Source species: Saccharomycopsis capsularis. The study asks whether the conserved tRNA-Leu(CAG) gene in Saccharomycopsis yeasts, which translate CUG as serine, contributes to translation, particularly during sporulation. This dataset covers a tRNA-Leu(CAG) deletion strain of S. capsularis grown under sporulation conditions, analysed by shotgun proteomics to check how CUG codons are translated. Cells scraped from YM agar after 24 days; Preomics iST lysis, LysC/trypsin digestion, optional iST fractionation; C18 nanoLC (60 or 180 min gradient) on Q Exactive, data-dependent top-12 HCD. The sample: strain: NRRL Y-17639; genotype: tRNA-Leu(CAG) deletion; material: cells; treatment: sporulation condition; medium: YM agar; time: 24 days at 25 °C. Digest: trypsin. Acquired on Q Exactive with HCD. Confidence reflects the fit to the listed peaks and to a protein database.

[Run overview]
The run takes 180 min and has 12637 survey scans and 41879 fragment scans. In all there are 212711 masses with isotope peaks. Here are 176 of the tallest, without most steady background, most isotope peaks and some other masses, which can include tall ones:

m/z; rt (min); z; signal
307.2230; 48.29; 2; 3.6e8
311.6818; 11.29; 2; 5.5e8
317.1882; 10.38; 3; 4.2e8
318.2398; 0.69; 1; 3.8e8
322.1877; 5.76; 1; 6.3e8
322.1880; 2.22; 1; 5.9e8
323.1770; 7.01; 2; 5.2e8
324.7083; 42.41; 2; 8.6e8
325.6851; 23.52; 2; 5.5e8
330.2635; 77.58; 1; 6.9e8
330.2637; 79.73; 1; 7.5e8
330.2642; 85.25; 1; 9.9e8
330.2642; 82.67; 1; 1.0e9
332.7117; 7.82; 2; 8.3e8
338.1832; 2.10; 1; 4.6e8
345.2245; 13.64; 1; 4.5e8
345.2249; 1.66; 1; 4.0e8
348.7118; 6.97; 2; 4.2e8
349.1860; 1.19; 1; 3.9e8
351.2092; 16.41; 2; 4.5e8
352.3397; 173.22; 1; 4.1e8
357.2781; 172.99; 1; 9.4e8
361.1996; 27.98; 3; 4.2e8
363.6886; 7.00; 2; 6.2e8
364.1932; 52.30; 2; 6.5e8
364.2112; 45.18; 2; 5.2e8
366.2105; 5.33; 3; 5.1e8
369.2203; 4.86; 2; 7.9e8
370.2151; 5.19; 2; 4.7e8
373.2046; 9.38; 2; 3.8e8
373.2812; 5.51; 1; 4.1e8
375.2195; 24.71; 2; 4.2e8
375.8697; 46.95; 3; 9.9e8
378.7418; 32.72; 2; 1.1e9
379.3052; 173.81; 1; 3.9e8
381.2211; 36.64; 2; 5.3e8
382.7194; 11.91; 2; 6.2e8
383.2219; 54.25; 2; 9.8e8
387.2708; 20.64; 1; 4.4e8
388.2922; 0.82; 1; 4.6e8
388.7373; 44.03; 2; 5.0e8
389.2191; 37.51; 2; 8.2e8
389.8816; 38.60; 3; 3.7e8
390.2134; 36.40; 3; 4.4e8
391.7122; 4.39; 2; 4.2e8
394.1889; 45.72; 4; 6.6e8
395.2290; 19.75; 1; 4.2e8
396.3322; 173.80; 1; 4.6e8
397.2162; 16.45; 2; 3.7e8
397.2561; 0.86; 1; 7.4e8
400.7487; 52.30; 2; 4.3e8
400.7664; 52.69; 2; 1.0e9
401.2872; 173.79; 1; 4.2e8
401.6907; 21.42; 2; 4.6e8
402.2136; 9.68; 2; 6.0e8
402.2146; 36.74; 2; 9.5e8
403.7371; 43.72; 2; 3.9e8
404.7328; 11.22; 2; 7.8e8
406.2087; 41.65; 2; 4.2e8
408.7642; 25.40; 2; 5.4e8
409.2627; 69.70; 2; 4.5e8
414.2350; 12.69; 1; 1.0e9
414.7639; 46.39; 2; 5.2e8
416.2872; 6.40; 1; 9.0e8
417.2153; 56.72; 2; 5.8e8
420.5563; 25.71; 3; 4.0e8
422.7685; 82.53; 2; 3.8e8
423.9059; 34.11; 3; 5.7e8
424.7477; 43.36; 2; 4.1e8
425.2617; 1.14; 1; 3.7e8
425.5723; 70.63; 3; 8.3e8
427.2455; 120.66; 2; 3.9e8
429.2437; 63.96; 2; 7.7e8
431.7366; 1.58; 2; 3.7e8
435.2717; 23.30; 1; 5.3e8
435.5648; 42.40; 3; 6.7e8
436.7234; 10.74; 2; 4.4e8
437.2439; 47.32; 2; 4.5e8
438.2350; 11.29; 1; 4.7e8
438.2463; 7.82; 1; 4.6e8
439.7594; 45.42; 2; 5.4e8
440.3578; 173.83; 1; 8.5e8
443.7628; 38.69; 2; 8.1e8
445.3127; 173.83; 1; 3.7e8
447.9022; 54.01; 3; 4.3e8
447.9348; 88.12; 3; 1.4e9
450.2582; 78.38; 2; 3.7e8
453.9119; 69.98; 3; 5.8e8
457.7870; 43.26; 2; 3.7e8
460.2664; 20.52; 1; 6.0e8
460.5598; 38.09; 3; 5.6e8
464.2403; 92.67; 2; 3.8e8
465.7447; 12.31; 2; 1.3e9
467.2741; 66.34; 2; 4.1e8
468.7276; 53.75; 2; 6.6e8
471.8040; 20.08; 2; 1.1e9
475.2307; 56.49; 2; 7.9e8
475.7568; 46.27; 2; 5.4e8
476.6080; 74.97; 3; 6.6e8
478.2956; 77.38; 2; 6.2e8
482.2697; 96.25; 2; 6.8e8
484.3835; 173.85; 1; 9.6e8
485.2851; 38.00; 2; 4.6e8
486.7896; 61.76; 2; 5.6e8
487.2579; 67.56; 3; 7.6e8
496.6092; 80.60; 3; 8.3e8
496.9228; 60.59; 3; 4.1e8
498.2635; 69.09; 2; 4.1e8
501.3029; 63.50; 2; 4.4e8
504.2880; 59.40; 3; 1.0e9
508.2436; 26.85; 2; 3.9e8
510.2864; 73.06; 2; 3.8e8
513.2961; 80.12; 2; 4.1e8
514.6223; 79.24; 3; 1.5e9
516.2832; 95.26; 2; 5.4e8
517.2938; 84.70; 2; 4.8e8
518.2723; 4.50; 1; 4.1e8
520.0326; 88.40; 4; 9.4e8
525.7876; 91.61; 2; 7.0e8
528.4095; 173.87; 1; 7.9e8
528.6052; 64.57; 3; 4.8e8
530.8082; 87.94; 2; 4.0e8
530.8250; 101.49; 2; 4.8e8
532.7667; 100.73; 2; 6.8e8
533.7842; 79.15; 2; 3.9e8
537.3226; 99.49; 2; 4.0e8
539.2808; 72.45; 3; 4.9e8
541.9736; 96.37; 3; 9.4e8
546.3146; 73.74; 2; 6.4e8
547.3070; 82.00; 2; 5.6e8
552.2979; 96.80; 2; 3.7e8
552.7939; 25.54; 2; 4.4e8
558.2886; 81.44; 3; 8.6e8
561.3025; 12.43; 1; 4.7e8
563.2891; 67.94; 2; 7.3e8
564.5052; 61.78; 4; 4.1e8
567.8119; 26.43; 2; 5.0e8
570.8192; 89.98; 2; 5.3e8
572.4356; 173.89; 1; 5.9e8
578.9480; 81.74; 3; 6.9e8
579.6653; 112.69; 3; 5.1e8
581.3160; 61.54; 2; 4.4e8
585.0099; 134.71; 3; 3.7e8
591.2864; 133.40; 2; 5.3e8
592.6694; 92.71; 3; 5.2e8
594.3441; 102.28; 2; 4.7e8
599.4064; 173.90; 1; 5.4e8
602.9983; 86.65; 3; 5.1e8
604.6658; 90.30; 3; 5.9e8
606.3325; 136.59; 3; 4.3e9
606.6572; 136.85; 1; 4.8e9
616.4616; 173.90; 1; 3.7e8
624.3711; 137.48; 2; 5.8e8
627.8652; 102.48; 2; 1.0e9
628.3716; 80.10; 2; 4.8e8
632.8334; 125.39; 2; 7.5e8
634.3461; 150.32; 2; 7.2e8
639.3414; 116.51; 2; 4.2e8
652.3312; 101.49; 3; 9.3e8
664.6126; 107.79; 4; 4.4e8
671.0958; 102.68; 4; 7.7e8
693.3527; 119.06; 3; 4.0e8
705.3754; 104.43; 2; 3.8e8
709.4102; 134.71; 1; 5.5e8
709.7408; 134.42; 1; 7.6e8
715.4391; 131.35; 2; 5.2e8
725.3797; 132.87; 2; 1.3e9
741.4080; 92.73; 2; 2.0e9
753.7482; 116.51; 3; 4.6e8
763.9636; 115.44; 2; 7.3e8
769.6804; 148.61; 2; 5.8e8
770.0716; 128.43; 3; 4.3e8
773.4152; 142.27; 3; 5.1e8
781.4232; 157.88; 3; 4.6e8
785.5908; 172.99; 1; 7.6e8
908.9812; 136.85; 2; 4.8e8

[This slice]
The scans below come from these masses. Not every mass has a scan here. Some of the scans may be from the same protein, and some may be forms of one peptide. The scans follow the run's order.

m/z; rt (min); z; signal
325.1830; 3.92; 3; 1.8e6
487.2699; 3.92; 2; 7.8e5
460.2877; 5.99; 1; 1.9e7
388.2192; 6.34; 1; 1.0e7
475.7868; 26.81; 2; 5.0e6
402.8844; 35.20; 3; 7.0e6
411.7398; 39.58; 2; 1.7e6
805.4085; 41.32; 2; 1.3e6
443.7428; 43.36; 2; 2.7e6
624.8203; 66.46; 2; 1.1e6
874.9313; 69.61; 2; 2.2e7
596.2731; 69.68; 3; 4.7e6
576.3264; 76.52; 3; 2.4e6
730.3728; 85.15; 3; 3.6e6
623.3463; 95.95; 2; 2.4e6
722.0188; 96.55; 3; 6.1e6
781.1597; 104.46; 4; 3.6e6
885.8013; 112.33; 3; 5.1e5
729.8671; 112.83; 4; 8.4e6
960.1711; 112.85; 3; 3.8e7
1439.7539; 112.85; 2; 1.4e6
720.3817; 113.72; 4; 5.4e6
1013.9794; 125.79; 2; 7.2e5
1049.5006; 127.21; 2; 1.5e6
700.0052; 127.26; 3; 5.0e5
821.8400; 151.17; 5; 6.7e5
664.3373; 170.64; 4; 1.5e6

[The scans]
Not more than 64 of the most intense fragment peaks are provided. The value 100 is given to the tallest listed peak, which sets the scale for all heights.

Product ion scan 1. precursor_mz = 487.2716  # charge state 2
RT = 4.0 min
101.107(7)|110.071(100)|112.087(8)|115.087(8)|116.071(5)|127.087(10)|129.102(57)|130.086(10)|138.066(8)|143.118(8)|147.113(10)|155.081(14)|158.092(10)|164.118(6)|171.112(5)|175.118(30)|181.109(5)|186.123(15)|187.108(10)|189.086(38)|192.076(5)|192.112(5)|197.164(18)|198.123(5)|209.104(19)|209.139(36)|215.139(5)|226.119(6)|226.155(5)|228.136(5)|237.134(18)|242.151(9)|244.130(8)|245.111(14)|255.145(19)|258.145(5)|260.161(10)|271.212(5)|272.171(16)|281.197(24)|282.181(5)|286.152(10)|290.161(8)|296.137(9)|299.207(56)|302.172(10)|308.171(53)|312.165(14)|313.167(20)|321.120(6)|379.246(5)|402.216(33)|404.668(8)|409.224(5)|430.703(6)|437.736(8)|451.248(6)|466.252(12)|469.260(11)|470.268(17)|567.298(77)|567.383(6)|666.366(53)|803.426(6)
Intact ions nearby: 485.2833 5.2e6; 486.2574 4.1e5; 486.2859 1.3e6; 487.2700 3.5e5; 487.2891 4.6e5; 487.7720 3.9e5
Peak labels:
mz,ion
175.118,y1
272.171,y2
466.252,y4
567.298,y5
666.366,y6
803.426,y7
402.216,y7^2
437.736,y8^2
171.112,b2
308.171,b3
158.092,y1-NH3
255.145,y2-NH3
290.161,b3-H2O
143.118,a2
181.109,AH-CO internal
209.104,AH internal
209.139,HV-CO internal
237.134,HV internal
258.145,VTG internal
296.137,TGH internal
110.071,immonium H
112.087,immonium R-NH3
Best candidate: VAHVTGHPR, very high, 99%
From: Alpha-aminoadipate reductase (DASC09_018880, A0AAV5QI91, Saccharomycopsis crataegensis)

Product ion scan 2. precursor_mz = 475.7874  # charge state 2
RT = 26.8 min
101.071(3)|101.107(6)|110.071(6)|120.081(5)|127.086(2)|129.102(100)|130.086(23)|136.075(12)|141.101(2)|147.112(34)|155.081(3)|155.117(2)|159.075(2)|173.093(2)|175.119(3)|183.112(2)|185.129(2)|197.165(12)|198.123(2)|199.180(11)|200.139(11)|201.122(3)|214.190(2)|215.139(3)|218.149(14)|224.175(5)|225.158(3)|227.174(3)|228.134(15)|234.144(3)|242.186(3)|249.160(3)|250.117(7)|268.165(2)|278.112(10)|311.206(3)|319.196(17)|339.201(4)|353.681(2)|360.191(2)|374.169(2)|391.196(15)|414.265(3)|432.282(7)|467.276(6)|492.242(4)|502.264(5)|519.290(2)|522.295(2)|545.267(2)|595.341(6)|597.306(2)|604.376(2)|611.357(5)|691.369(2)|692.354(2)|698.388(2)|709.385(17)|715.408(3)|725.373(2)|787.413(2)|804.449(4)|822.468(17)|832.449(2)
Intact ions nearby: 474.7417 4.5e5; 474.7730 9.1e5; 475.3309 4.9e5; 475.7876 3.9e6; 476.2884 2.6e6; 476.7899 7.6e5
Peak labels:
mz,ion
147.112,y1
218.149,y2
319.196,y3
432.282,y4
595.341,y5
709.385,y6
822.468,y7
242.186,b2
519.290,b4
129.102,y1-H2O
130.086,y1-NH3
200.139,y2-H2O
201.122,y2-NH3
414.265,y4-H2O
691.369,y6-H2O
692.354,y6-NH3
224.175,b2-H2O
225.158,b2-NH3
339.201,b3-NH3
502.264,b4-NH3
715.408,b6-H2O
101.107,a1
214.190,a2
467.276,prec-NH3^2
155.081,TA-H2O internal
173.093,TA internal
215.139,LT internal
228.134,LN internal
250.117,NY-CO internal
278.112,NY internal
391.196,LNY internal
492.242,NYLT internal
136.075,immonium Y
Best candidate: KLNYLTAK, very high, 99%
From: Actin cytoskeleton-regulatory complex protein PAN1 (DASC09_032140, A0AAV5QMC1, Saccharomycopsis crataegensis)

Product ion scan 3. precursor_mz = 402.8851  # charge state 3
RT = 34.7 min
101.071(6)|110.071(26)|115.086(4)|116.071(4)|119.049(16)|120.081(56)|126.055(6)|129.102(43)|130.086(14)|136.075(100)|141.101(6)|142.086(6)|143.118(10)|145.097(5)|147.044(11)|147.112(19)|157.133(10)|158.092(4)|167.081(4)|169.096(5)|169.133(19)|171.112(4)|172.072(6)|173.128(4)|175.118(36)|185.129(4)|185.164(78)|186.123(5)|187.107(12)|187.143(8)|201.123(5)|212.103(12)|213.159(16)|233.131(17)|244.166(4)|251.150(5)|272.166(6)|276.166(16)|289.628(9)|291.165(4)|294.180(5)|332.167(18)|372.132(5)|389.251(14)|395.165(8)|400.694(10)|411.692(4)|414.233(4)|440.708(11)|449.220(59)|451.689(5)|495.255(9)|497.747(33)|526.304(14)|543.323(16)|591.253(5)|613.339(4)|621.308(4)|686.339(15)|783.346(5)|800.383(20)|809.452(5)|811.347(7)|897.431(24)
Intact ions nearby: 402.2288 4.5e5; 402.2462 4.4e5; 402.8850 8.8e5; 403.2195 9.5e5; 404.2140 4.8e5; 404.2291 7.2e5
Peak labels:
mz,ion
175.118,y1
276.166,y2
389.251,y3
526.304,y4
686.339,y5
800.383,y6
400.694,y6^2
897.431,y7
449.220,y7^2
497.747,y8^2
332.167,y8^3
213.159,b2
158.092,y1-NH3
186.123,y3-H2O^2
440.708,y7-NH3^2
185.164,a2
212.103,PN internal
251.150,HL internal
294.180,VPP internal
372.132,PNC(cam) internal
110.071,immonium H
Best candidate: LVPPNC(cam)HLTR, very high, 99%
From: Calcium-transporting ATPase (DASC09_051160, A0AAV5QTC9, Saccharomycopsis crataegensis)

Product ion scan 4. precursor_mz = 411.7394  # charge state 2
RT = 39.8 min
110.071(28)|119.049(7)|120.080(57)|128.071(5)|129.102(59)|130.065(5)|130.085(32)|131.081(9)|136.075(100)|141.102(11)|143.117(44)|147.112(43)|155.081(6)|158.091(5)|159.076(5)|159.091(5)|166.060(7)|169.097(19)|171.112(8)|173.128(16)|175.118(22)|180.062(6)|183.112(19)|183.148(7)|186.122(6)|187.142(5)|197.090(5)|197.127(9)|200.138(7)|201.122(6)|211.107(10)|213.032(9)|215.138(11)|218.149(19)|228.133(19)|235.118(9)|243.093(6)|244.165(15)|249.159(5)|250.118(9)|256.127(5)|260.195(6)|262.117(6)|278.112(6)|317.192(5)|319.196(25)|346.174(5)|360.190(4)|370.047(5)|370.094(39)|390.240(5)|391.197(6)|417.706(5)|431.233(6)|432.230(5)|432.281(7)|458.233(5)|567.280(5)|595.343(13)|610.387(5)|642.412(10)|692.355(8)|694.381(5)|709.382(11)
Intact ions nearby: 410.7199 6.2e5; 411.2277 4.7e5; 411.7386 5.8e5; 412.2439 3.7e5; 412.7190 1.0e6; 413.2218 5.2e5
Against scan 2, this peptide measures about 128.10 Da lighter. The peaks in common include scan 2's y1, y2, y3, y4, y5 and y6. Moved by the same mass: that scan's b4 to 391.197 (b3 here).
Peak labels:
mz,ion
147.112,y1
218.149,y2
319.196,y3
432.281,y4
595.343,y5
709.382,y6
228.133,b2
391.197,b3
129.102,y1-H2O
130.085,y1-NH3
201.122,y2-NH3
692.355,y6-NH3
211.107,b2-NH3
200.138,a2
136.075,immonium Y
Best candidate: LNYLTAK, very high, 99%
From: Actin cytoskeleton-regulatory complex protein PAN1 (DASC09_032140, A0AAV5QMC1, Saccharomycopsis crataegensis)

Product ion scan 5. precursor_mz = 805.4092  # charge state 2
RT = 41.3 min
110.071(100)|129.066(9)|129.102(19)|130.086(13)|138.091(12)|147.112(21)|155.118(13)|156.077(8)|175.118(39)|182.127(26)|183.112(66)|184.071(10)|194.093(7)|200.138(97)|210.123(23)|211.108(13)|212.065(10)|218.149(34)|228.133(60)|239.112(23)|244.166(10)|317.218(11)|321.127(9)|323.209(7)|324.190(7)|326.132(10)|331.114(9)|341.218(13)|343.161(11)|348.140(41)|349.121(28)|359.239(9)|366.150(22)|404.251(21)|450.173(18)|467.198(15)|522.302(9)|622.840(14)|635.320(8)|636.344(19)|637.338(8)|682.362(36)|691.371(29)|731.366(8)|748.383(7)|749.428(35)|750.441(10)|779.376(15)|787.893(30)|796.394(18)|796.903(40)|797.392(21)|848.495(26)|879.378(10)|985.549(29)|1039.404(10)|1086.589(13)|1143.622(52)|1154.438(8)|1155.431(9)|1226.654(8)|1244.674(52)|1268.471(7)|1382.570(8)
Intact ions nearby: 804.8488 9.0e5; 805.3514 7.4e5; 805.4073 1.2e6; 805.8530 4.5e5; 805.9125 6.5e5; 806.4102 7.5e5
Peak labels:
mz,ion
359.239,y3
522.302,y4
636.344,y5
749.428,y6
848.495,y7
985.549,y8
1086.589,y9
1143.622,y10
1244.674,y11
622.840,y11^2
691.371,y12^2
748.383,y13^2
366.150,b3
467.198,b4
1226.654,y11-H2O
682.362,y12-H2O^2
212.065,b2-NH3
348.140,b3-H2O
349.121,b3-NH3
450.173,b4-NH3
796.903,prec-NH3^2
200.138,LN-CO internal
228.133,LN internal
239.112,HT internal
110.071,immonium H
Best candidate: NNHTGTHVLNYGLR(me), very low, 25%
From: Alanine--tRNA ligase (ALA1, A0AAV5QUI2, Saccharomycopsis crataegensis), if the peptide is right

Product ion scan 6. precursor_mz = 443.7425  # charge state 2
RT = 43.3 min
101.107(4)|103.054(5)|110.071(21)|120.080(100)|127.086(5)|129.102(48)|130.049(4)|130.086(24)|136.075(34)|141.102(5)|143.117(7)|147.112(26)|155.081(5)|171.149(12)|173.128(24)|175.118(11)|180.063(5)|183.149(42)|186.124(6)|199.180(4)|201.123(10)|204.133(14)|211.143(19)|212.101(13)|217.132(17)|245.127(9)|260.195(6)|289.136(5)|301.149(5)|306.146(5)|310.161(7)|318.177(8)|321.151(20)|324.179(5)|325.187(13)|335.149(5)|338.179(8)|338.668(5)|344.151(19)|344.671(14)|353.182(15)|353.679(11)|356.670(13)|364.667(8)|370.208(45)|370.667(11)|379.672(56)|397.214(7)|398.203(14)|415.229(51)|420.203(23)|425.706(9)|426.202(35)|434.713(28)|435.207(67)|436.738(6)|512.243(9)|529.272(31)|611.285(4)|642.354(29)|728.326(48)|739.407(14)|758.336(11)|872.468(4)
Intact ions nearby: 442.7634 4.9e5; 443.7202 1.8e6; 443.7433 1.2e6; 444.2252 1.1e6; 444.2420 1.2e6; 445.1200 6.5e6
Peak labels:
mz,ion
147.112,y1
204.133,y2
318.177,y3
415.229,y4
529.272,y5
642.354,y6
739.407,y7
370.208,y7^2
245.127,b2
129.102,y1-H2O
130.086,y1-NH3
186.124,y2-H2O
301.149,y3-NH3
398.203,y4-NH3
512.243,y5-NH3
217.132,a2
325.187,PLN internal
101.107,immonium K
120.080,immonium F
Best candidate: FPLNPNGK, very high, 99%
From: Alpha-aminoadipate reductase (DASC09_018880, A0AAV5QI91, Saccharomycopsis crataegensis)

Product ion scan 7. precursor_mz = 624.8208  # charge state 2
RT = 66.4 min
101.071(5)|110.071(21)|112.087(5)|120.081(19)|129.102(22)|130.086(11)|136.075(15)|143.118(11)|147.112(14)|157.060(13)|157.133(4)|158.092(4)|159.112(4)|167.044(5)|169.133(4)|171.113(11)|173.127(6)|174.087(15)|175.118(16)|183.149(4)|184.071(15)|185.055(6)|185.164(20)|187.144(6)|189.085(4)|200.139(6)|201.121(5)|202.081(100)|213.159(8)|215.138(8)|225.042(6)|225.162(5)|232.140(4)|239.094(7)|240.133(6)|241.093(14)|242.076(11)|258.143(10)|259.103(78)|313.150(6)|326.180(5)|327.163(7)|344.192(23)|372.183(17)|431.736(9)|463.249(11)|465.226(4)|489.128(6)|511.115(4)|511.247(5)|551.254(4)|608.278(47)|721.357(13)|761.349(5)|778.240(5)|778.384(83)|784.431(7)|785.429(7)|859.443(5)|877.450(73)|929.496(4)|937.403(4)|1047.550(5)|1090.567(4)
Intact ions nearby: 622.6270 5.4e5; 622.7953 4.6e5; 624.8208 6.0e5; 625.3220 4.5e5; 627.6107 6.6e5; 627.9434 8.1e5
Peak labels:
mz,ion
175.118,y1
232.140,y2
551.254,y5
608.278,y6
721.357,y7
778.384,y8
877.450,y9
1047.550,y11
202.081,b2
259.103,b3
372.183,b4
785.429,b9
158.092,y1-NH3
761.349,y8-NH3
859.443,y9-H2O
184.071,b2-H2O
185.055,b2-NH3
241.093,b3-H2O
242.076,b3-NH3
511.247,b6-NH3
174.087,a2
344.192,a4
143.118,GI-CO internal
171.113,GI internal
185.164,IV-CO internal
189.085,ST internal
213.159,IV internal
240.133,SGI-H2O internal
258.143,SGI internal
112.087,immonium R-NH3
Best candidate: NSGIVGIGSTMGR, very high, 99%
From: Uncharacterized protein (DASC09_032470, A0AAV5QMA0, Saccharomycopsis crataegensis)

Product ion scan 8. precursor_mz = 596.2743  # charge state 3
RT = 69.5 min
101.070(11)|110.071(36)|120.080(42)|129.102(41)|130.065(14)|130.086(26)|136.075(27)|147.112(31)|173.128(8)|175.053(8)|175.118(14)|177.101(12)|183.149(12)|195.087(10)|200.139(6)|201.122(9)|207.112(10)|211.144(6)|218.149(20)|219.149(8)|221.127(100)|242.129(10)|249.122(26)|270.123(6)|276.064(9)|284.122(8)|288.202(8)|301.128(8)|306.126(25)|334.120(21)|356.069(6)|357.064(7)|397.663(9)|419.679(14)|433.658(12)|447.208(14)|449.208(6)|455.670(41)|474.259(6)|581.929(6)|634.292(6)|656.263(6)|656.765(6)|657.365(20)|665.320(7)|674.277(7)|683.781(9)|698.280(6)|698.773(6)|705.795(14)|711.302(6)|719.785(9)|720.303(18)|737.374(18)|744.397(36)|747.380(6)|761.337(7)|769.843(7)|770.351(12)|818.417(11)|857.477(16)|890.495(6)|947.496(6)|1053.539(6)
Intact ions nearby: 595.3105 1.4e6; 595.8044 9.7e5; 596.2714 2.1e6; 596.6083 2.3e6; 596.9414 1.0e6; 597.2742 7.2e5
Peak labels:
mz,ion
147.112,y1
218.149,y2
665.320,y6
720.303,y13^2
769.843,y14^2
249.122,b2
455.670,b8^2
129.102,y1-H2O
130.086,y1-NH3
200.139,y2-H2O
201.122,y2-NH3
711.302,y13-H2O^2
761.337,y14-NH3^2
719.785,b13-H2O^2
221.127,a2
195.087,GH internal
110.071,immonium H
120.080,immonium F
770.351,y14^2 13C
Best candidate: TFVGHTNDVLSC(cam)SIAK with a calcium ion in place of two protons (+37.947 Da) (unlocalised), low, 40%
From: Small ribosomal subunit protein RACK1 (DASC09_035280, A0AAV5QN41, Saccharomycopsis crataegensis), if the peptide is right

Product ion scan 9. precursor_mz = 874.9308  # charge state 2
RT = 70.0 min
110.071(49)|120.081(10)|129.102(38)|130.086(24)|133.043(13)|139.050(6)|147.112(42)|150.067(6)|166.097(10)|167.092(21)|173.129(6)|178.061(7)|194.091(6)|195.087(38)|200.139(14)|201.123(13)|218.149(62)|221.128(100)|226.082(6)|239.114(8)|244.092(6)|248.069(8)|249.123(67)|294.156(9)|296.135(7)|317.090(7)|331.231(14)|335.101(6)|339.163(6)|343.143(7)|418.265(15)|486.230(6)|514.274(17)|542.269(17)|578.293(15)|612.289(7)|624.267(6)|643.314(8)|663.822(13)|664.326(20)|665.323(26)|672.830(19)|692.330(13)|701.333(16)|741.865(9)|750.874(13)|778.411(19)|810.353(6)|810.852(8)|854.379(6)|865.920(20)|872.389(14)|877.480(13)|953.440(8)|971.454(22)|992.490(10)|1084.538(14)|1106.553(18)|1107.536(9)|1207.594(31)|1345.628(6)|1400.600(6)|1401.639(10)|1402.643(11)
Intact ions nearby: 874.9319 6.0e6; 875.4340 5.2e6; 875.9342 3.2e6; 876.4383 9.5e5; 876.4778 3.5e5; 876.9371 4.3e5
Peak labels:
mz,ion
147.112,y1
218.149,y2
331.231,y3
418.265,y4
578.293,y5
665.323,y6
778.411,y7
877.480,y8
1106.553,y10
1207.594,y11
672.830,y12^2
701.333,y13^2
750.874,y14^2
249.123,b2
542.269,b5
643.314,b6
872.389,b8
971.454,b9
486.230,b9^2
1084.538,b10
129.102,y1-H2O
130.086,y1-NH3
200.139,y2-H2O
201.123,y2-NH3
663.822,y12-H2O^2
664.326,y12-NH3^2
692.330,y13-H2O^2
741.865,y14-H2O^2
854.379,b8-H2O
953.440,b9-H2O
221.128,a2
514.274,a5
865.920,prec-H2O^2
167.092,GH-CO internal
195.087,GH internal
239.114,HT internal
248.069,SC(cam) internal
294.156,VGH internal
296.135,GHT internal
317.090,SC(cam)S-H2O internal
335.101,SC(cam)S internal
110.071,immonium H
120.081,immonium F
133.043,immonium C(cam)
Best candidate: TFVGHTNDVLSC(cam)SIAK, very high, 99%
From: Small ribosomal subunit protein RACK1 (DASC09_035280, A0AAV5QN41, Saccharomycopsis crataegensis)

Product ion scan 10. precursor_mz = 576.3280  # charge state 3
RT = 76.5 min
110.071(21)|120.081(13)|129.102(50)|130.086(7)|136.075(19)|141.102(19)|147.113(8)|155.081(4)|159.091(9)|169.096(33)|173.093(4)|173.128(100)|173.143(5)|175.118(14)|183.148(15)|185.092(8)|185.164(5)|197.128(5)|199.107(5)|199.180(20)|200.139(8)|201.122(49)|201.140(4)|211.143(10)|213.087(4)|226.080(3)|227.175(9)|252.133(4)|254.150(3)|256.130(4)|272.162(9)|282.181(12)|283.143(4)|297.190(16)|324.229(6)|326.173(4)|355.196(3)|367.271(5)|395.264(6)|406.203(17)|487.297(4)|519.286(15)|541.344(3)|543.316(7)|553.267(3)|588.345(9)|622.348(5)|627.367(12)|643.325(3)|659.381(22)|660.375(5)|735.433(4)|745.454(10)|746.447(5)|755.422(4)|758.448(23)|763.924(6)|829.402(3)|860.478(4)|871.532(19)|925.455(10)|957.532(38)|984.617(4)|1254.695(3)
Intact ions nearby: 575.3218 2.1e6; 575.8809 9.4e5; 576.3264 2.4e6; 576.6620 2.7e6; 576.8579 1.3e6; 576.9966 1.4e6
Peak labels:
mz,ion
175.118,y1
406.203,y4
519.286,y5
745.454,y7
860.478,y8
957.532,y9
543.316,y10^2
627.367,y12^2
763.924,y15^2
201.122,b2
272.162,b3
254.150,b3-H2O
355.196,b4-H2O
173.128,a2
297.190,PAK internal
Best candidate: SLATTPAKPDLLLSGSR, very high, 99%
From: Small ribosomal subunit protein RACK1 (DASC09_035280, A0AAV5QN41, Saccharomycopsis crataegensis)

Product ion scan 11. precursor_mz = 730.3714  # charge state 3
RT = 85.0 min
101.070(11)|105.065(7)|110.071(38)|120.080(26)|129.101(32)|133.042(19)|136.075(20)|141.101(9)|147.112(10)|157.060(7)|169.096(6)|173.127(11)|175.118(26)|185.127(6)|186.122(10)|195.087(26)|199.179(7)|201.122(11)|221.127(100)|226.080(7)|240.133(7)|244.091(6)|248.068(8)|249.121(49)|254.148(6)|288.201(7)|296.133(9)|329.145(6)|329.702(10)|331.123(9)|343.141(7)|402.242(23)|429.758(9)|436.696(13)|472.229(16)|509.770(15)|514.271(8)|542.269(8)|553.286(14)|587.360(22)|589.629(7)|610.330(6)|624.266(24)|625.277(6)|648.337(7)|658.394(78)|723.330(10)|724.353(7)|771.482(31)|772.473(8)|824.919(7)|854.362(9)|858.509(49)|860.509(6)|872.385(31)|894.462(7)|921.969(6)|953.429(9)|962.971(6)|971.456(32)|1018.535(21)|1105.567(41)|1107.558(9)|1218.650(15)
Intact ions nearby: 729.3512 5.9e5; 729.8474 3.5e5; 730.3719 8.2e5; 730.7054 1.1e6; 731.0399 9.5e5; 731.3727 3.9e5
Compared with scan 9, this peptide measures about 440.25 Da heavier. Recurring here: that scan's b2, b5, b8 and b9. Shifted by that mass: that scan's y1 to 587.360 (y4 here), y2 to 658.394 (y5 here), y3 to 771.482 (y6 here), y4 to 858.509 (y7 here), y5 to 1018.535 (y8 here).
Peak labels:
mz,ion
175.118,y1
288.201,y2
402.242,y3
587.360,y4
658.394,y5
329.702,y5^2
771.482,y6
858.509,y7
429.758,y7^2
1018.535,y8
509.770,y8^2
1105.567,y9
553.286,y9^2
1218.650,y10
249.121,b2
542.269,b5
872.385,b8
436.696,b8^2
971.456,b9
854.362,b8-H2O
953.429,b9-H2O
221.127,a2
514.271,a5
173.127,LS-CO internal
185.127,IA internal
195.087,GH internal
201.122,LS internal
248.068,SC(cam) internal
296.133,GHT internal
329.145,NDV internal
331.123,TND internal
110.071,immonium H
120.080,immonium F
133.042,immonium C(cam)
Best candidate: TFVGHTNDVLSC(cam)SIAK(cam)NLR, high, 90%
From: Small ribosomal subunit protein RACK1 (DASC09_035280, A0AAV5QN41, Saccharomycopsis crataegensis)

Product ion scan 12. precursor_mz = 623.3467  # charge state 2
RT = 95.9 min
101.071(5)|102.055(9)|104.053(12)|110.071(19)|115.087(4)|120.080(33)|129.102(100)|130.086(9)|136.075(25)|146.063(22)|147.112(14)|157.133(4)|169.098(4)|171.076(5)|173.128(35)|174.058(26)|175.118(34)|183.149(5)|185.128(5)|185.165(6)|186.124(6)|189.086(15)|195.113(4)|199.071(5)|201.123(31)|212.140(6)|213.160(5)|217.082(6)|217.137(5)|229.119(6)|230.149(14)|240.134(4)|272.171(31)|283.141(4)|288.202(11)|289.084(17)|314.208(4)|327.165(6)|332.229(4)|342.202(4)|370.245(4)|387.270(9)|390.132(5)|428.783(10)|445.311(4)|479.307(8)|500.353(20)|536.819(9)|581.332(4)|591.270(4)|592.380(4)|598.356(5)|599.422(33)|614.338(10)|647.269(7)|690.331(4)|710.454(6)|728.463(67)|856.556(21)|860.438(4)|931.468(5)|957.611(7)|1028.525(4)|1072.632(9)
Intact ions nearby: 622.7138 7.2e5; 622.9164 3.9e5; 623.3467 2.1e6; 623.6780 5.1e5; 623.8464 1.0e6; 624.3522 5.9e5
Peak labels:
mz,ion
175.118,y1
288.202,y2
387.270,y3
500.353,y4
599.422,y5
728.463,y6
856.556,y7
428.783,y7^2
957.611,y8
479.307,y8^2
1072.632,y9
536.819,y9^2
174.058,b1
289.084,b2
390.132,b3
647.269,b5
370.245,y3-NH3
710.454,y6-H2O
146.063,a1
614.338,prec-H2O^2
185.165,VL-CO internal
189.086,DT-CO internal
199.071,DT-H2O internal
201.123,EV-CO internal
212.140,TK-H2O internal
213.160,VL internal
217.082,DT internal
229.119,EV internal
230.149,TK internal
342.202,EVL internal
102.055,immonium E
104.053,immonium M
Best candidate: (ac)-MDTKEVLVLR, very high, 99%
From: Small ribosomal subunit protein RACK1 (DASC09_035280, A0AAV5QN41, Saccharomycopsis crataegensis)

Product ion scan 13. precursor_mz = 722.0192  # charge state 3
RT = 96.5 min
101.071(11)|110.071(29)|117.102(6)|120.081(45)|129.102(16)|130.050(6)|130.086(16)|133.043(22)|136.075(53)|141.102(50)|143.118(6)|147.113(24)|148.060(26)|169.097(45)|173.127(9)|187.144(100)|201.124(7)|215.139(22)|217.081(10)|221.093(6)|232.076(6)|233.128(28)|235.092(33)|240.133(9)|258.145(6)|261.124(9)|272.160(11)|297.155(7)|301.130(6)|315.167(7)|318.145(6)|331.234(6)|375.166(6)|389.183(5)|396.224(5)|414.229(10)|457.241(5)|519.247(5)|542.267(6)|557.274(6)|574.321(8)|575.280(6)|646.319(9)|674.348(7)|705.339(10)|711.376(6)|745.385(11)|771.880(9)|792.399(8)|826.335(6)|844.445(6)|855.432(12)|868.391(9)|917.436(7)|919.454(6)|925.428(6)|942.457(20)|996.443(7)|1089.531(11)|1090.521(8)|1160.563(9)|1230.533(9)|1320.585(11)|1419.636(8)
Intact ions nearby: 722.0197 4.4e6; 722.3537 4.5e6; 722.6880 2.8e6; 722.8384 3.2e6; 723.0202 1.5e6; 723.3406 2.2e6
Peak labels:
mz,ion
147.113,y1
331.234,y3
574.321,y5
711.376,y6
855.432,y8
942.457,y9
1089.531,y10
1160.563,y11
1320.585,y12
169.097,b2
389.183,b4
646.319,b7
745.385,b8
844.445,b9
129.102,y1-H2O
130.086,y1-NH3
925.428,y9-NH3
141.102,a2
173.127,SL-CO internal
201.124,SL internal
221.093,YG internal
232.076,C(cam)A internal
233.128,PY-CO internal
240.133,GSL-H2O internal
258.145,GSL internal
261.124,PY internal
315.167,GGSL internal
318.145,PYG internal
375.166,PYGG internal
575.280,PYGGSL internal
101.071,immonium Q
110.071,immonium H
120.081,immonium F
133.043,immonium C(cam)
136.075,immonium Y
Best candidate: APYGGSLVVC(cam)AFSGSHQDAIK, very high, 99%
From: 2-isopropylmalate synthase (DASC09_004410, A0AAV5QEN4, Saccharomycopsis crataegensis)

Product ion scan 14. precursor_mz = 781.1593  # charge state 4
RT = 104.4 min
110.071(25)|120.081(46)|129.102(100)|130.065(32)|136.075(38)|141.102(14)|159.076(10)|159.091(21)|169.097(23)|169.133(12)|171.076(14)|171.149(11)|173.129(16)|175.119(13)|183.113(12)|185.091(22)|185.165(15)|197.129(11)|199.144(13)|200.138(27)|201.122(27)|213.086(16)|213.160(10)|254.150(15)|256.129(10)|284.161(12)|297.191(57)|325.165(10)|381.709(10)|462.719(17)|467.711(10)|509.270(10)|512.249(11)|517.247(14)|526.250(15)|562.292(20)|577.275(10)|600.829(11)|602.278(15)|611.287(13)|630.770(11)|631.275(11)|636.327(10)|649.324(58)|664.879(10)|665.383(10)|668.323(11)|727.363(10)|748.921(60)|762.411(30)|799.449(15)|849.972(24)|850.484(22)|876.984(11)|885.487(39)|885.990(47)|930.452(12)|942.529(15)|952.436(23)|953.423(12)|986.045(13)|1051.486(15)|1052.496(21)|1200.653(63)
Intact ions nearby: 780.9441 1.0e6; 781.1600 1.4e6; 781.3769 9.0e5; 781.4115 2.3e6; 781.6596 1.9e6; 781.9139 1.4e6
Peak labels:
mz,ion
169.097,y4^3
562.292,y5
649.324,y6
325.165,y6^2
762.411,y7
381.709,y7^2
1200.653,y11
600.829,y11^2
664.879,y12^2
748.921,y14^2
799.449,y15^2
849.972,y16^2
885.487,y17^2
159.076,b2
952.436,b9
1051.486,b10
526.250,b10^2
129.102,y1-H2O
876.984,y17-NH3^2
254.150,b3-H2O
577.275,b6-H2O
467.711,b9-H2O^2
517.247,b10-H2O^2
611.287,b12-H2O^2
668.323,b13-NH3^2
173.129,VT-CO internal
183.113,VT-H2O internal
185.091,PD-CO internal
200.138,AK internal
201.122,VT internal
213.086,PD internal
297.191,PAK internal
509.270,PAKPD internal
110.071,immonium H
159.091,immonium W
665.383,y12^2 13C
885.990,y17^2 13C
Best candidate: GTLEGHNGWVTSLATTPAKPDLLLSGSRDK, high, 90%
From: Small ribosomal subunit protein RACK1 (DASC09_035280, A0AAV5QN41, Saccharomycopsis crataegensis)

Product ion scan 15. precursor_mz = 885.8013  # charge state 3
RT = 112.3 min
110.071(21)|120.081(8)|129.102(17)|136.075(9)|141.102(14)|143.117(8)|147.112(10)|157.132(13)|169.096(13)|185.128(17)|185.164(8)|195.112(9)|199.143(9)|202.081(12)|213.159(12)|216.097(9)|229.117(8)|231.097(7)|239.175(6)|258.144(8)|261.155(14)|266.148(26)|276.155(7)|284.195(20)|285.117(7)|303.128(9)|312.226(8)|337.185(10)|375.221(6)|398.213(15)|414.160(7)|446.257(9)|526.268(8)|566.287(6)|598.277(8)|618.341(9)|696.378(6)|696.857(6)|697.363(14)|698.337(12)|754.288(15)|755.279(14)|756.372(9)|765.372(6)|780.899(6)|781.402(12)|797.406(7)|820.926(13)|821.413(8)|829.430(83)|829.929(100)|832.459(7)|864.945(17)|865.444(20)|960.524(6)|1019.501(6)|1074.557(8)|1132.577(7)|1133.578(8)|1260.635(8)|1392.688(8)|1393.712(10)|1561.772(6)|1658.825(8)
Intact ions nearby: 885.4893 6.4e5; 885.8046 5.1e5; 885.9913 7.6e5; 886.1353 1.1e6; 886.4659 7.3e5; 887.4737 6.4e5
Peak labels:
mz,ion
147.112,y1
566.287,y5
829.430,b16^2
129.102,y1-H2O
258.144,y2-NH3
865.444,y8-H2O
832.459,y16-NH3^2
820.926,b16-NH3^2
120.081,immonium F
829.929,b16^2 13C
Best candidate: LSEIESDKAEGRAASILFGLGFSQK with an M+2 precursor, low, 55%; IFNATWIIDNDEKDLSLFKMIK with an M+1 precursor, very low, 10%
From: AAA family ATPase (DASC09_004060, A0AAV5QEA3, Saccharomycopsis crataegensis), if the peptide is right

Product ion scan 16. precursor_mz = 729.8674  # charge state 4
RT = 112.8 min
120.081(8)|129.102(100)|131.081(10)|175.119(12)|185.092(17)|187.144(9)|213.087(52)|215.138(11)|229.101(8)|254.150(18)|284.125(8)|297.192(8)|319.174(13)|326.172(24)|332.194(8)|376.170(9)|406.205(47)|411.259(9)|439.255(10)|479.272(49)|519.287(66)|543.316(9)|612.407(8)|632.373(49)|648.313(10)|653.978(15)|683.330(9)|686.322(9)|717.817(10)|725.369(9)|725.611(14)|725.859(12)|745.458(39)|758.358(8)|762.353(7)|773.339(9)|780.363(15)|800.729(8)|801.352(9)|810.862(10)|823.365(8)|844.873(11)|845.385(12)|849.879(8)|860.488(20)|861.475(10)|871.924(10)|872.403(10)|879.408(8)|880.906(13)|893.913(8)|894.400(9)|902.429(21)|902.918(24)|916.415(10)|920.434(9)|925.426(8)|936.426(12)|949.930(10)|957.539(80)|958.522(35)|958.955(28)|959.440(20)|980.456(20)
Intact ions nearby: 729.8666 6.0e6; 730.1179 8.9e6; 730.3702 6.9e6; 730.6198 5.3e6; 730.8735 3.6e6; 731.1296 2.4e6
Peak labels:
mz,ion
175.119,y1
319.174,y3
406.205,y4
519.287,y5
632.373,y6
745.458,y7
860.488,y8
957.539,y9
479.272,y9^2
543.316,y10^2
880.906,b17^2
916.415,b18^2
980.456,b19^2
653.978,b19^3
686.322,b20^3
254.150,b3-H2O
773.339,b15-NH3^2
823.365,b16-H2O^2
131.081,a2
725.369,prec-H2O^4
725.611,prec-NH3^4
185.092,PD-CO internal
187.144,TL-CO internal
213.087,PD internal
215.138,TL internal
297.192,PAK internal
326.172,PDL internal
439.255,PDLL internal
725.859,prec-NH3^4 13C
Best candidate: GTLEGHNGWVTSLATTPAKPDLLLSGSR, carrying a calcium ion in place of two protons (+37.947 Da) at an undetermined site, low, 40%
From: Small ribosomal subunit protein RACK1 (DASC09_035280, A0AAV5QN41, Saccharomycopsis crataegensis), if the peptide is right

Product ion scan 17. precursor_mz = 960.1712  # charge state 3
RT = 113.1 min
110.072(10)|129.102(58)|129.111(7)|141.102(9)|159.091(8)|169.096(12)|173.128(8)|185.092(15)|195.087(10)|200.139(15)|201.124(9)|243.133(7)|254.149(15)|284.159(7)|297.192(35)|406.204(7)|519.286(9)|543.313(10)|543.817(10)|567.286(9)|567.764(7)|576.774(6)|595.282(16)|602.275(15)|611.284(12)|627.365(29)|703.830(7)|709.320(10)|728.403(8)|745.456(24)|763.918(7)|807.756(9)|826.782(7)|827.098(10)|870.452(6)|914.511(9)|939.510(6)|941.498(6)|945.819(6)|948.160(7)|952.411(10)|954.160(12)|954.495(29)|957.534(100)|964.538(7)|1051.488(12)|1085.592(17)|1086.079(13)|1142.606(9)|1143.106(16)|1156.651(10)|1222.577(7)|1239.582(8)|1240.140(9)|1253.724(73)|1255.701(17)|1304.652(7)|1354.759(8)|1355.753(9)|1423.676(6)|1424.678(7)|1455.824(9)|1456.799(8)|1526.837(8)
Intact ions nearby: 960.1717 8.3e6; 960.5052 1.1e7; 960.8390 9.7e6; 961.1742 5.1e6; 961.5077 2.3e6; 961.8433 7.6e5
Compared with scan 14, the neutral mass is about 243.12 Da lighter. Recurring here: scan 14's b10. Shifted by that mass, divided by the ion's charge: scan 14's b9 to 709.320 (b7 here), y6 to 406.204 (y4 here), y7 to 519.286 (y5 here), y11 to 957.534 (y9 here), y12^2 to 543.313 (y10^2 here).
Peak labels:
mz,ion
406.204,y4
519.286,y5
745.456,y7
957.534,y9
543.313,y10^2
1156.651,y11
1253.724,y12
627.365,y12^2
1354.759,y13
1455.824,y14
728.403,y14^2
1526.837,y15
763.918,y15^2
914.511,y18^2
1085.592,y21^2
1142.606,y22^2
595.282,b6
709.320,b7
952.411,b9
1051.488,b10
576.774,b11^2
1239.582,b12
1423.676,b14
939.510,y9-H2O
254.149,b3-H2O
567.764,b11-H2O^2
611.284,b12-H2O^2
703.830,b14-NH3^2
567.286,a6
954.160,prec-H2O^3
954.495,prec-NH3^3
141.102,PA-CO internal
169.096,PA internal
173.128,VT-CO internal
195.087,GH internal
200.139,AK internal
201.124,VT internal
243.133,LE internal
297.192,PAK internal
110.072,immonium H
159.091,immonium W
543.817,y10^2 13C
1143.106,y22^2 13C
1355.753,y13 13C
1424.678,b14 13C
Best candidate: GTLEGHNGWVTSLATTPAKPDLLLSGSR, very high, 99%
From: Small ribosomal subunit protein RACK1 (DASC09_035280, A0AAV5QN41, Saccharomycopsis crataegensis)

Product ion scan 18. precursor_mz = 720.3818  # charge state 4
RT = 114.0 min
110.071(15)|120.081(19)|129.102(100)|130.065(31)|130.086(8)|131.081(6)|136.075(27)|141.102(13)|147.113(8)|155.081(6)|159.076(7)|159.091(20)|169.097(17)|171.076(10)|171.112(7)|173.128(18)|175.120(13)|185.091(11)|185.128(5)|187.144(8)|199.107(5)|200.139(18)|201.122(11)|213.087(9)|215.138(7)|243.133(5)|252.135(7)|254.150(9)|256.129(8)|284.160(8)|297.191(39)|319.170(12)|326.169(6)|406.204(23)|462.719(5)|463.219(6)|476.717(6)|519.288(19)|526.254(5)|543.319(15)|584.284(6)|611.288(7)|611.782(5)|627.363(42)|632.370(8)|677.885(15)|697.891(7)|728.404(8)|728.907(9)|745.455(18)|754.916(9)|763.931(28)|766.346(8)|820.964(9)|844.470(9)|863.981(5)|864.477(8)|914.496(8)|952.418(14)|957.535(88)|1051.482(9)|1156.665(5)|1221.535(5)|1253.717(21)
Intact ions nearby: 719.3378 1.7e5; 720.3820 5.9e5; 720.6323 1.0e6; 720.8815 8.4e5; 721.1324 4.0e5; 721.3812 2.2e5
Same neutral mass as scan 17, at another charge. The peaks in common include scan 17's y7, y9, y10^2, y11, y12, y12^2, y14^2 and y15^2.
Peak labels:
mz,ion
175.120,y1
319.170,y3
406.204,y4
519.288,y5
632.370,y6
745.455,y7
957.535,y9
543.319,y10^2
1156.665,y11
1253.717,y12
627.363,y12^2
677.885,y13^2
728.404,y14^2
763.931,y15^2
863.981,y17^2
159.076,b2
766.346,b8
952.418,b9
476.717,b9^2
1051.482,b10
526.254,b10^2
754.916,y15-H2O^2
254.150,b3-H2O
611.288,b12-H2O^2
611.782,b12-NH3^2
131.081,a2
141.102,PA-CO internal
169.097,PA internal
171.112,TP-CO internal
173.128,VT-CO internal
185.091,PD-CO internal
185.128,LA internal
187.144,TL-CO internal
199.107,TP internal
200.139,AK internal
201.122,VT internal
213.087,PD internal
215.138,TL internal
243.133,LE internal
297.191,PAK internal
326.169,PDL internal
110.071,immonium H
159.091,immonium W
728.907,y14^2 13C
864.477,y17^2 13C
Best candidate: GTLEGHNGWVTSLATTPAKPDLLLSGSR, very high, 99%
From: Small ribosomal subunit protein RACK1 (DASC09_035280, A0AAV5QN41, Saccharomycopsis crataegensis)

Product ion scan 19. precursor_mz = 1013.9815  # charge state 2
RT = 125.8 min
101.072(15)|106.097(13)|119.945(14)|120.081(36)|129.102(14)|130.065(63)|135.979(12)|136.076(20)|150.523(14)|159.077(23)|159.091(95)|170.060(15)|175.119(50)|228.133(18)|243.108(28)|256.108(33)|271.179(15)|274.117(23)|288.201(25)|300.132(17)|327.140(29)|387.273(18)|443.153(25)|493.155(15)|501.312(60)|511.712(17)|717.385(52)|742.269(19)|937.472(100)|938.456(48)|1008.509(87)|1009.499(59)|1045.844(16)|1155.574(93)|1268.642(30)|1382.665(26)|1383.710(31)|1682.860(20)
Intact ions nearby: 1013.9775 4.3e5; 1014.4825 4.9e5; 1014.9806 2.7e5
Peak labels:
mz,ion
175.119,y1
288.201,y2
387.273,y3
501.312,y4
717.385,y6
937.472,y8
1008.509,y9
1155.574,y10
1268.642,y11
274.117,b2
271.179,y2-NH3
256.108,b2-H2O
327.140,b3-H2O
742.269,b7-NH3
159.077,SA internal
228.133,NL internal
243.108,QN internal
101.072,immonium Q
120.081,immonium F
136.076,immonium Y
159.091,immonium W
Best candidate: WSADGQNLFAGYTDNVIR, very high, 99%
From: Small ribosomal subunit protein RACK1 (DASC09_035280, A0AAV5QN41, Saccharomycopsis crataegensis)

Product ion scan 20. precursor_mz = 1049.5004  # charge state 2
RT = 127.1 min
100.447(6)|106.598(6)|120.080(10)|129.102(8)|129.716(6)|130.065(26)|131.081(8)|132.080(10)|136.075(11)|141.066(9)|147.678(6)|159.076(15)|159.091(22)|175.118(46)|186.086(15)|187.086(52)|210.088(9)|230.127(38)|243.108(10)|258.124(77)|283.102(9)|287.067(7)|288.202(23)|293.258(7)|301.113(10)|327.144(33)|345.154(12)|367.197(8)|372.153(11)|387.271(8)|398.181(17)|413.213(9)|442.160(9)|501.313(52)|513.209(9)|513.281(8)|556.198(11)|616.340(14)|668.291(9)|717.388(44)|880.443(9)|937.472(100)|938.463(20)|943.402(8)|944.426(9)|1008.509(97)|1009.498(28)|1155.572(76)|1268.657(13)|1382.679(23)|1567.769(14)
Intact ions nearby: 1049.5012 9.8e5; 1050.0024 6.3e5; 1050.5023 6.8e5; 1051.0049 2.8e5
Compared with scan 19, the neutral mass is about 71.04 Da heavier. The peaks in common include that scan's y2, y3, y4, y6, y8, y9, y10 and y11. Shifted by that mass: that scan's b2 to 345.154 (b3 here).
Peak labels:
mz,ion
175.118,y1
288.202,y2
387.271,y3
501.313,y4
616.340,y5
717.388,y6
880.443,y7
937.472,y8
1008.509,y9
1155.572,y10
1268.657,y11
1567.769,y14
258.124,b2
345.154,b3
327.144,b3-H2O
398.181,b4-H2O
513.209,b5-H2O
230.127,a2
131.081,SA-CO internal
141.066,SA-H2O internal
159.076,SA internal
186.086,GQ internal
243.108,QN internal
301.113,DGQ internal
372.153,ADGQ internal
413.213,GQNL internal
120.080,immonium F
136.075,immonium Y
159.091,immonium W
Best candidate: AWSADGQNLFAGYTDNVIR, very high, 99%
From: Small ribosomal subunit protein RACK1 (DASC09_035280, A0AAV5QN41, Saccharomycopsis crataegensis)

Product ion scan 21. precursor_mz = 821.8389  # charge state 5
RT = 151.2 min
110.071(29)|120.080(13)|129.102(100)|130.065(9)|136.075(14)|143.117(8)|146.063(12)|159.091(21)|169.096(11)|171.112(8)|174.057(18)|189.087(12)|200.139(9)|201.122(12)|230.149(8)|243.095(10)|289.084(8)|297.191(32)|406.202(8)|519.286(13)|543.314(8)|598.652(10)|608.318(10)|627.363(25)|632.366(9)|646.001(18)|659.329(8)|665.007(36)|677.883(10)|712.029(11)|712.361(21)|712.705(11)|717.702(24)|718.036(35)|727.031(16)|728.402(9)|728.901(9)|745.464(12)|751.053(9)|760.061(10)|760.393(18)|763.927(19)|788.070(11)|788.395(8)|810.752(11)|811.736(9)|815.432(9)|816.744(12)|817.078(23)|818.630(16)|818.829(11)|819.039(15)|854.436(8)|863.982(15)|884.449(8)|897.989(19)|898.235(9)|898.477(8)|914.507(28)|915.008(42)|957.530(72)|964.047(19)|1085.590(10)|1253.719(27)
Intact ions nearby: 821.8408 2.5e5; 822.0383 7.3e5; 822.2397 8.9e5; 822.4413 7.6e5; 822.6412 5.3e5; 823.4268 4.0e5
Relative to scan 18, this peptide measures about 1226.66 Da heavier. The peaks in common include that scan's y9, y10^2, y12, y12^2, y13^2, y14^2, y15^2 and y17^2.
Peak labels:
mz,ion
406.202,y4
519.286,y5
632.366,y6
957.530,y9
543.314,y10^2
1253.719,y12
627.363,y12^2
677.883,y13^2
728.402,y14^2
763.927,y15^2
863.982,y17^2
914.507,y18^2
964.047,y19^2
1085.590,y21^2
174.057,b1
289.084,b2
646.001,b17^3
665.007,b18^3
727.031,b19^3
760.061,b20^3
146.063,a1
169.096,PA internal
189.087,TS internal
200.139,AK internal
201.122,VT internal
230.149,TK internal
297.191,PAK internal
110.071,immonium H
159.091,immonium W
728.901,y14^2 13C
760.393,b20^3 13C
915.008,y18^2 13C
Best candidate: (ac)-MDTKEVLVLRGTLEGHNGWVTSLATTPAKPDLLLSGSR, high, 90%
From: Small ribosomal subunit protein RACK1 (DASC09_035280, A0AAV5QN41, Saccharomycopsis crataegensis)

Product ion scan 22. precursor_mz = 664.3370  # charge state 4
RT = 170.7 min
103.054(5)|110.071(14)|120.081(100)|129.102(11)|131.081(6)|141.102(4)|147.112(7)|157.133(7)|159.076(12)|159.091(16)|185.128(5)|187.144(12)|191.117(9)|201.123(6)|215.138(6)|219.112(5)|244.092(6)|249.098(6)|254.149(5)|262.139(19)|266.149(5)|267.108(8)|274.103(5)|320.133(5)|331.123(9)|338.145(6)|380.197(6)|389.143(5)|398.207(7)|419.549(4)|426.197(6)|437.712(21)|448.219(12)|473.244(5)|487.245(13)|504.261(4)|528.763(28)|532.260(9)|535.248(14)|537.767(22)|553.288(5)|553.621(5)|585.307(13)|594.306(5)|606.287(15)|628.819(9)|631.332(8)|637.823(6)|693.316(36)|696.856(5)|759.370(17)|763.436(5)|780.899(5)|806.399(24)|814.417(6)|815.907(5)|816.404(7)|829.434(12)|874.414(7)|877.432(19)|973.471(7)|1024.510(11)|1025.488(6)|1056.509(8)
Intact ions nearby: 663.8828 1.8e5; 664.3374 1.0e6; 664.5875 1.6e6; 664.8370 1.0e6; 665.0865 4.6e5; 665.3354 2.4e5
Peak labels:
mz,ion
147.112,y1
262.139,y2
448.219,y3
535.248,y4
606.287,y5
693.316,y6
806.399,y7
877.432,y8
1024.510,y9
532.260,b5
631.332,b6
380.197,b7^2
874.414,b8
437.712,b8^2
973.471,b9
487.245,b9^2
537.767,b10^2
594.306,b11^2
637.823,b12^2
759.370,b15^2
815.907,b16^2
129.102,y1-H2O
1056.509,b10-H2O
528.763,b10-H2O^2
585.307,b11-H2O^2
628.819,b12-H2O^2
131.081,SA-CO internal
157.133,AL-CO internal
159.076,SA internal
185.128,AL internal
187.144,TI-CO internal
191.117,FA-CO internal
201.123,VT internal
215.138,TI internal
219.112,FA internal
244.092,QD internal
274.103,SAD internal
331.123,SADG internal
389.143,SWD internal
110.071,immonium H
120.081,immonium F
159.091,immonium W
816.404,b16^2 13C
Best candidate: GHSHIVQDVTISADGLFALSASWDK, very high, 99%
From: Small ribosomal subunit protein RACK1 (DASC09_035280, A0AAV5QN41, Saccharomycopsis crataegensis)

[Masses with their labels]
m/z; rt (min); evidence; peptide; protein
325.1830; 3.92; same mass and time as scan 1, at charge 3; VAHVTGHPR; Alpha-aminoadipate reductase (A0AAV5QI91)
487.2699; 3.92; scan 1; VAHVTGHPR; Alpha-aminoadipate reductase (A0AAV5QI91)
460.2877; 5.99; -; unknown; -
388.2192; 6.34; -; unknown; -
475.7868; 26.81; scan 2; KLNYLTAK; Actin cytoskeleton-regulatory complex protein PAN1 (A0AAV5QMC1)
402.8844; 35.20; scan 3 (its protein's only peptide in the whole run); LVPPNC(cam)HLTR; Calcium-transporting ATPase (A0AAV5QTC9) (rests on one peptide)
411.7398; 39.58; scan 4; LNYLTAK; Actin cytoskeleton-regulatory complex protein PAN1 (A0AAV5QMC1)
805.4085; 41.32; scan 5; NNHTGTHVLNYGLR(me) (only a guess); ALA1, if the peptide is right
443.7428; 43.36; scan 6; FPLNPNGK; Alpha-aminoadipate reductase (A0AAV5QI91)
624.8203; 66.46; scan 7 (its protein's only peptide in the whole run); NSGIVGIGSTMGR; Uncharacterized protein (A0AAV5QMA0) (rests on one peptide)
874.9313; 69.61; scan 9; TFVGHTNDVLSC(cam)SIAK; Small ribosomal subunit protein RACK1 (A0AAV5QN41)
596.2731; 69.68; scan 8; TFVGHTNDVLSC(cam)SIAK plus a calcium ion in place of two protons (+37.947 Da), site not determined (only a guess); Small ribosomal subunit protein RACK1 (A0AAV5QN41), if the peptide is right
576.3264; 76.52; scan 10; SLATTPAKPDLLLSGSR; Small ribosomal subunit protein RACK1 (A0AAV5QN41)
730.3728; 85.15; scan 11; TFVGHTNDVLSC(cam)SIAK(cam)NLR; Small ribosomal subunit protein RACK1 (A0AAV5QN41)
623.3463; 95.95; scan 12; (ac)-MDTKEVLVLR; Small ribosomal subunit protein RACK1 (A0AAV5QN41)
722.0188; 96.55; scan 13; APYGGSLVVC(cam)AFSGSHQDAIK; 2-isopropylmalate synthase (A0AAV5QEN4)
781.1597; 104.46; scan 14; GTLEGHNGWVTSLATTPAKPDLLLSGSRDK; Small ribosomal subunit protein RACK1 (A0AAV5QN41)
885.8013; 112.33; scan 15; LSEIESDKAEGRAASILFGLGFSQK with an M+2 precursor (uncertain); AAA family ATPase (A0AAV5QEA3), if the peptide is right
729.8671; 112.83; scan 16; GTLEGHNGWVTSLATTPAKPDLLLSGSR + a calcium ion in place of two protons (+37.947 Da) (site open) (only a guess); Small ribosomal subunit protein RACK1 (A0AAV5QN41), if the peptide is right
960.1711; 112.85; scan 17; GTLEGHNGWVTSLATTPAKPDLLLSGSR; Small ribosomal subunit protein RACK1 (A0AAV5QN41)
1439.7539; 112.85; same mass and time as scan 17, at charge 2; GTLEGHNGWVTSLATTPAKPDLLLSGSR; Small ribosomal subunit protein RACK1 (A0AAV5QN41)
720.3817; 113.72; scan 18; GTLEGHNGWVTSLATTPAKPDLLLSGSR; Small ribosomal subunit protein RACK1 (A0AAV5QN41)
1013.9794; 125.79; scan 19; WSADGQNLFAGYTDNVIR; Small ribosomal subunit protein RACK1 (A0AAV5QN41)
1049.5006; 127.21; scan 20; AWSADGQNLFAGYTDNVIR; Small ribosomal subunit protein RACK1 (A0AAV5QN41)
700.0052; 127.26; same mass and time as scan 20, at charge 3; AWSADGQNLFAGYTDNVIR; Small ribosomal subunit protein RACK1 (A0AAV5QN41)
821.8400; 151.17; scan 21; (ac)-MDTKEVLVLRGTLEGHNGWVTSLATTPAKPDLLLSGSR; Small ribosomal subunit protein RACK1 (A0AAV5QN41)
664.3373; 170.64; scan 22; GHSHIVQDVTISADGLFALSASWDK; Small ribosomal subunit protein RACK1 (A0AAV5QN41)

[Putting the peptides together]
- Scans 1 and 6: 2 peptides of Alpha-aminoadipate reductase (DASC09_018880, A0AAV5QI91, Saccharomycopsis crataegensis). These scans cover residues 791-798 and 1226-1234 of its 1378 residues.
- Scans 2 and 4: 2 peptides of Actin cytoskeleton-regulatory complex protein PAN1 (DASC09_032140, A0AAV5QMC1, Saccharomycopsis crataegensis). These scans cover residues 658-665 of its 1362 residues.
- Scans 9, 10, 11, 12, 14, 17, 18, 19, 20, 21 and 22: 10 peptides of Small ribosomal subunit protein RACK1 (DASC09_035280, A0AAV5QN41, Saccharomycopsis crataegensis). These scans cover residues 1-40, 63-87, 102-120 and 287-305 of its 313 residues. Scans 8 and 16 may belong here too.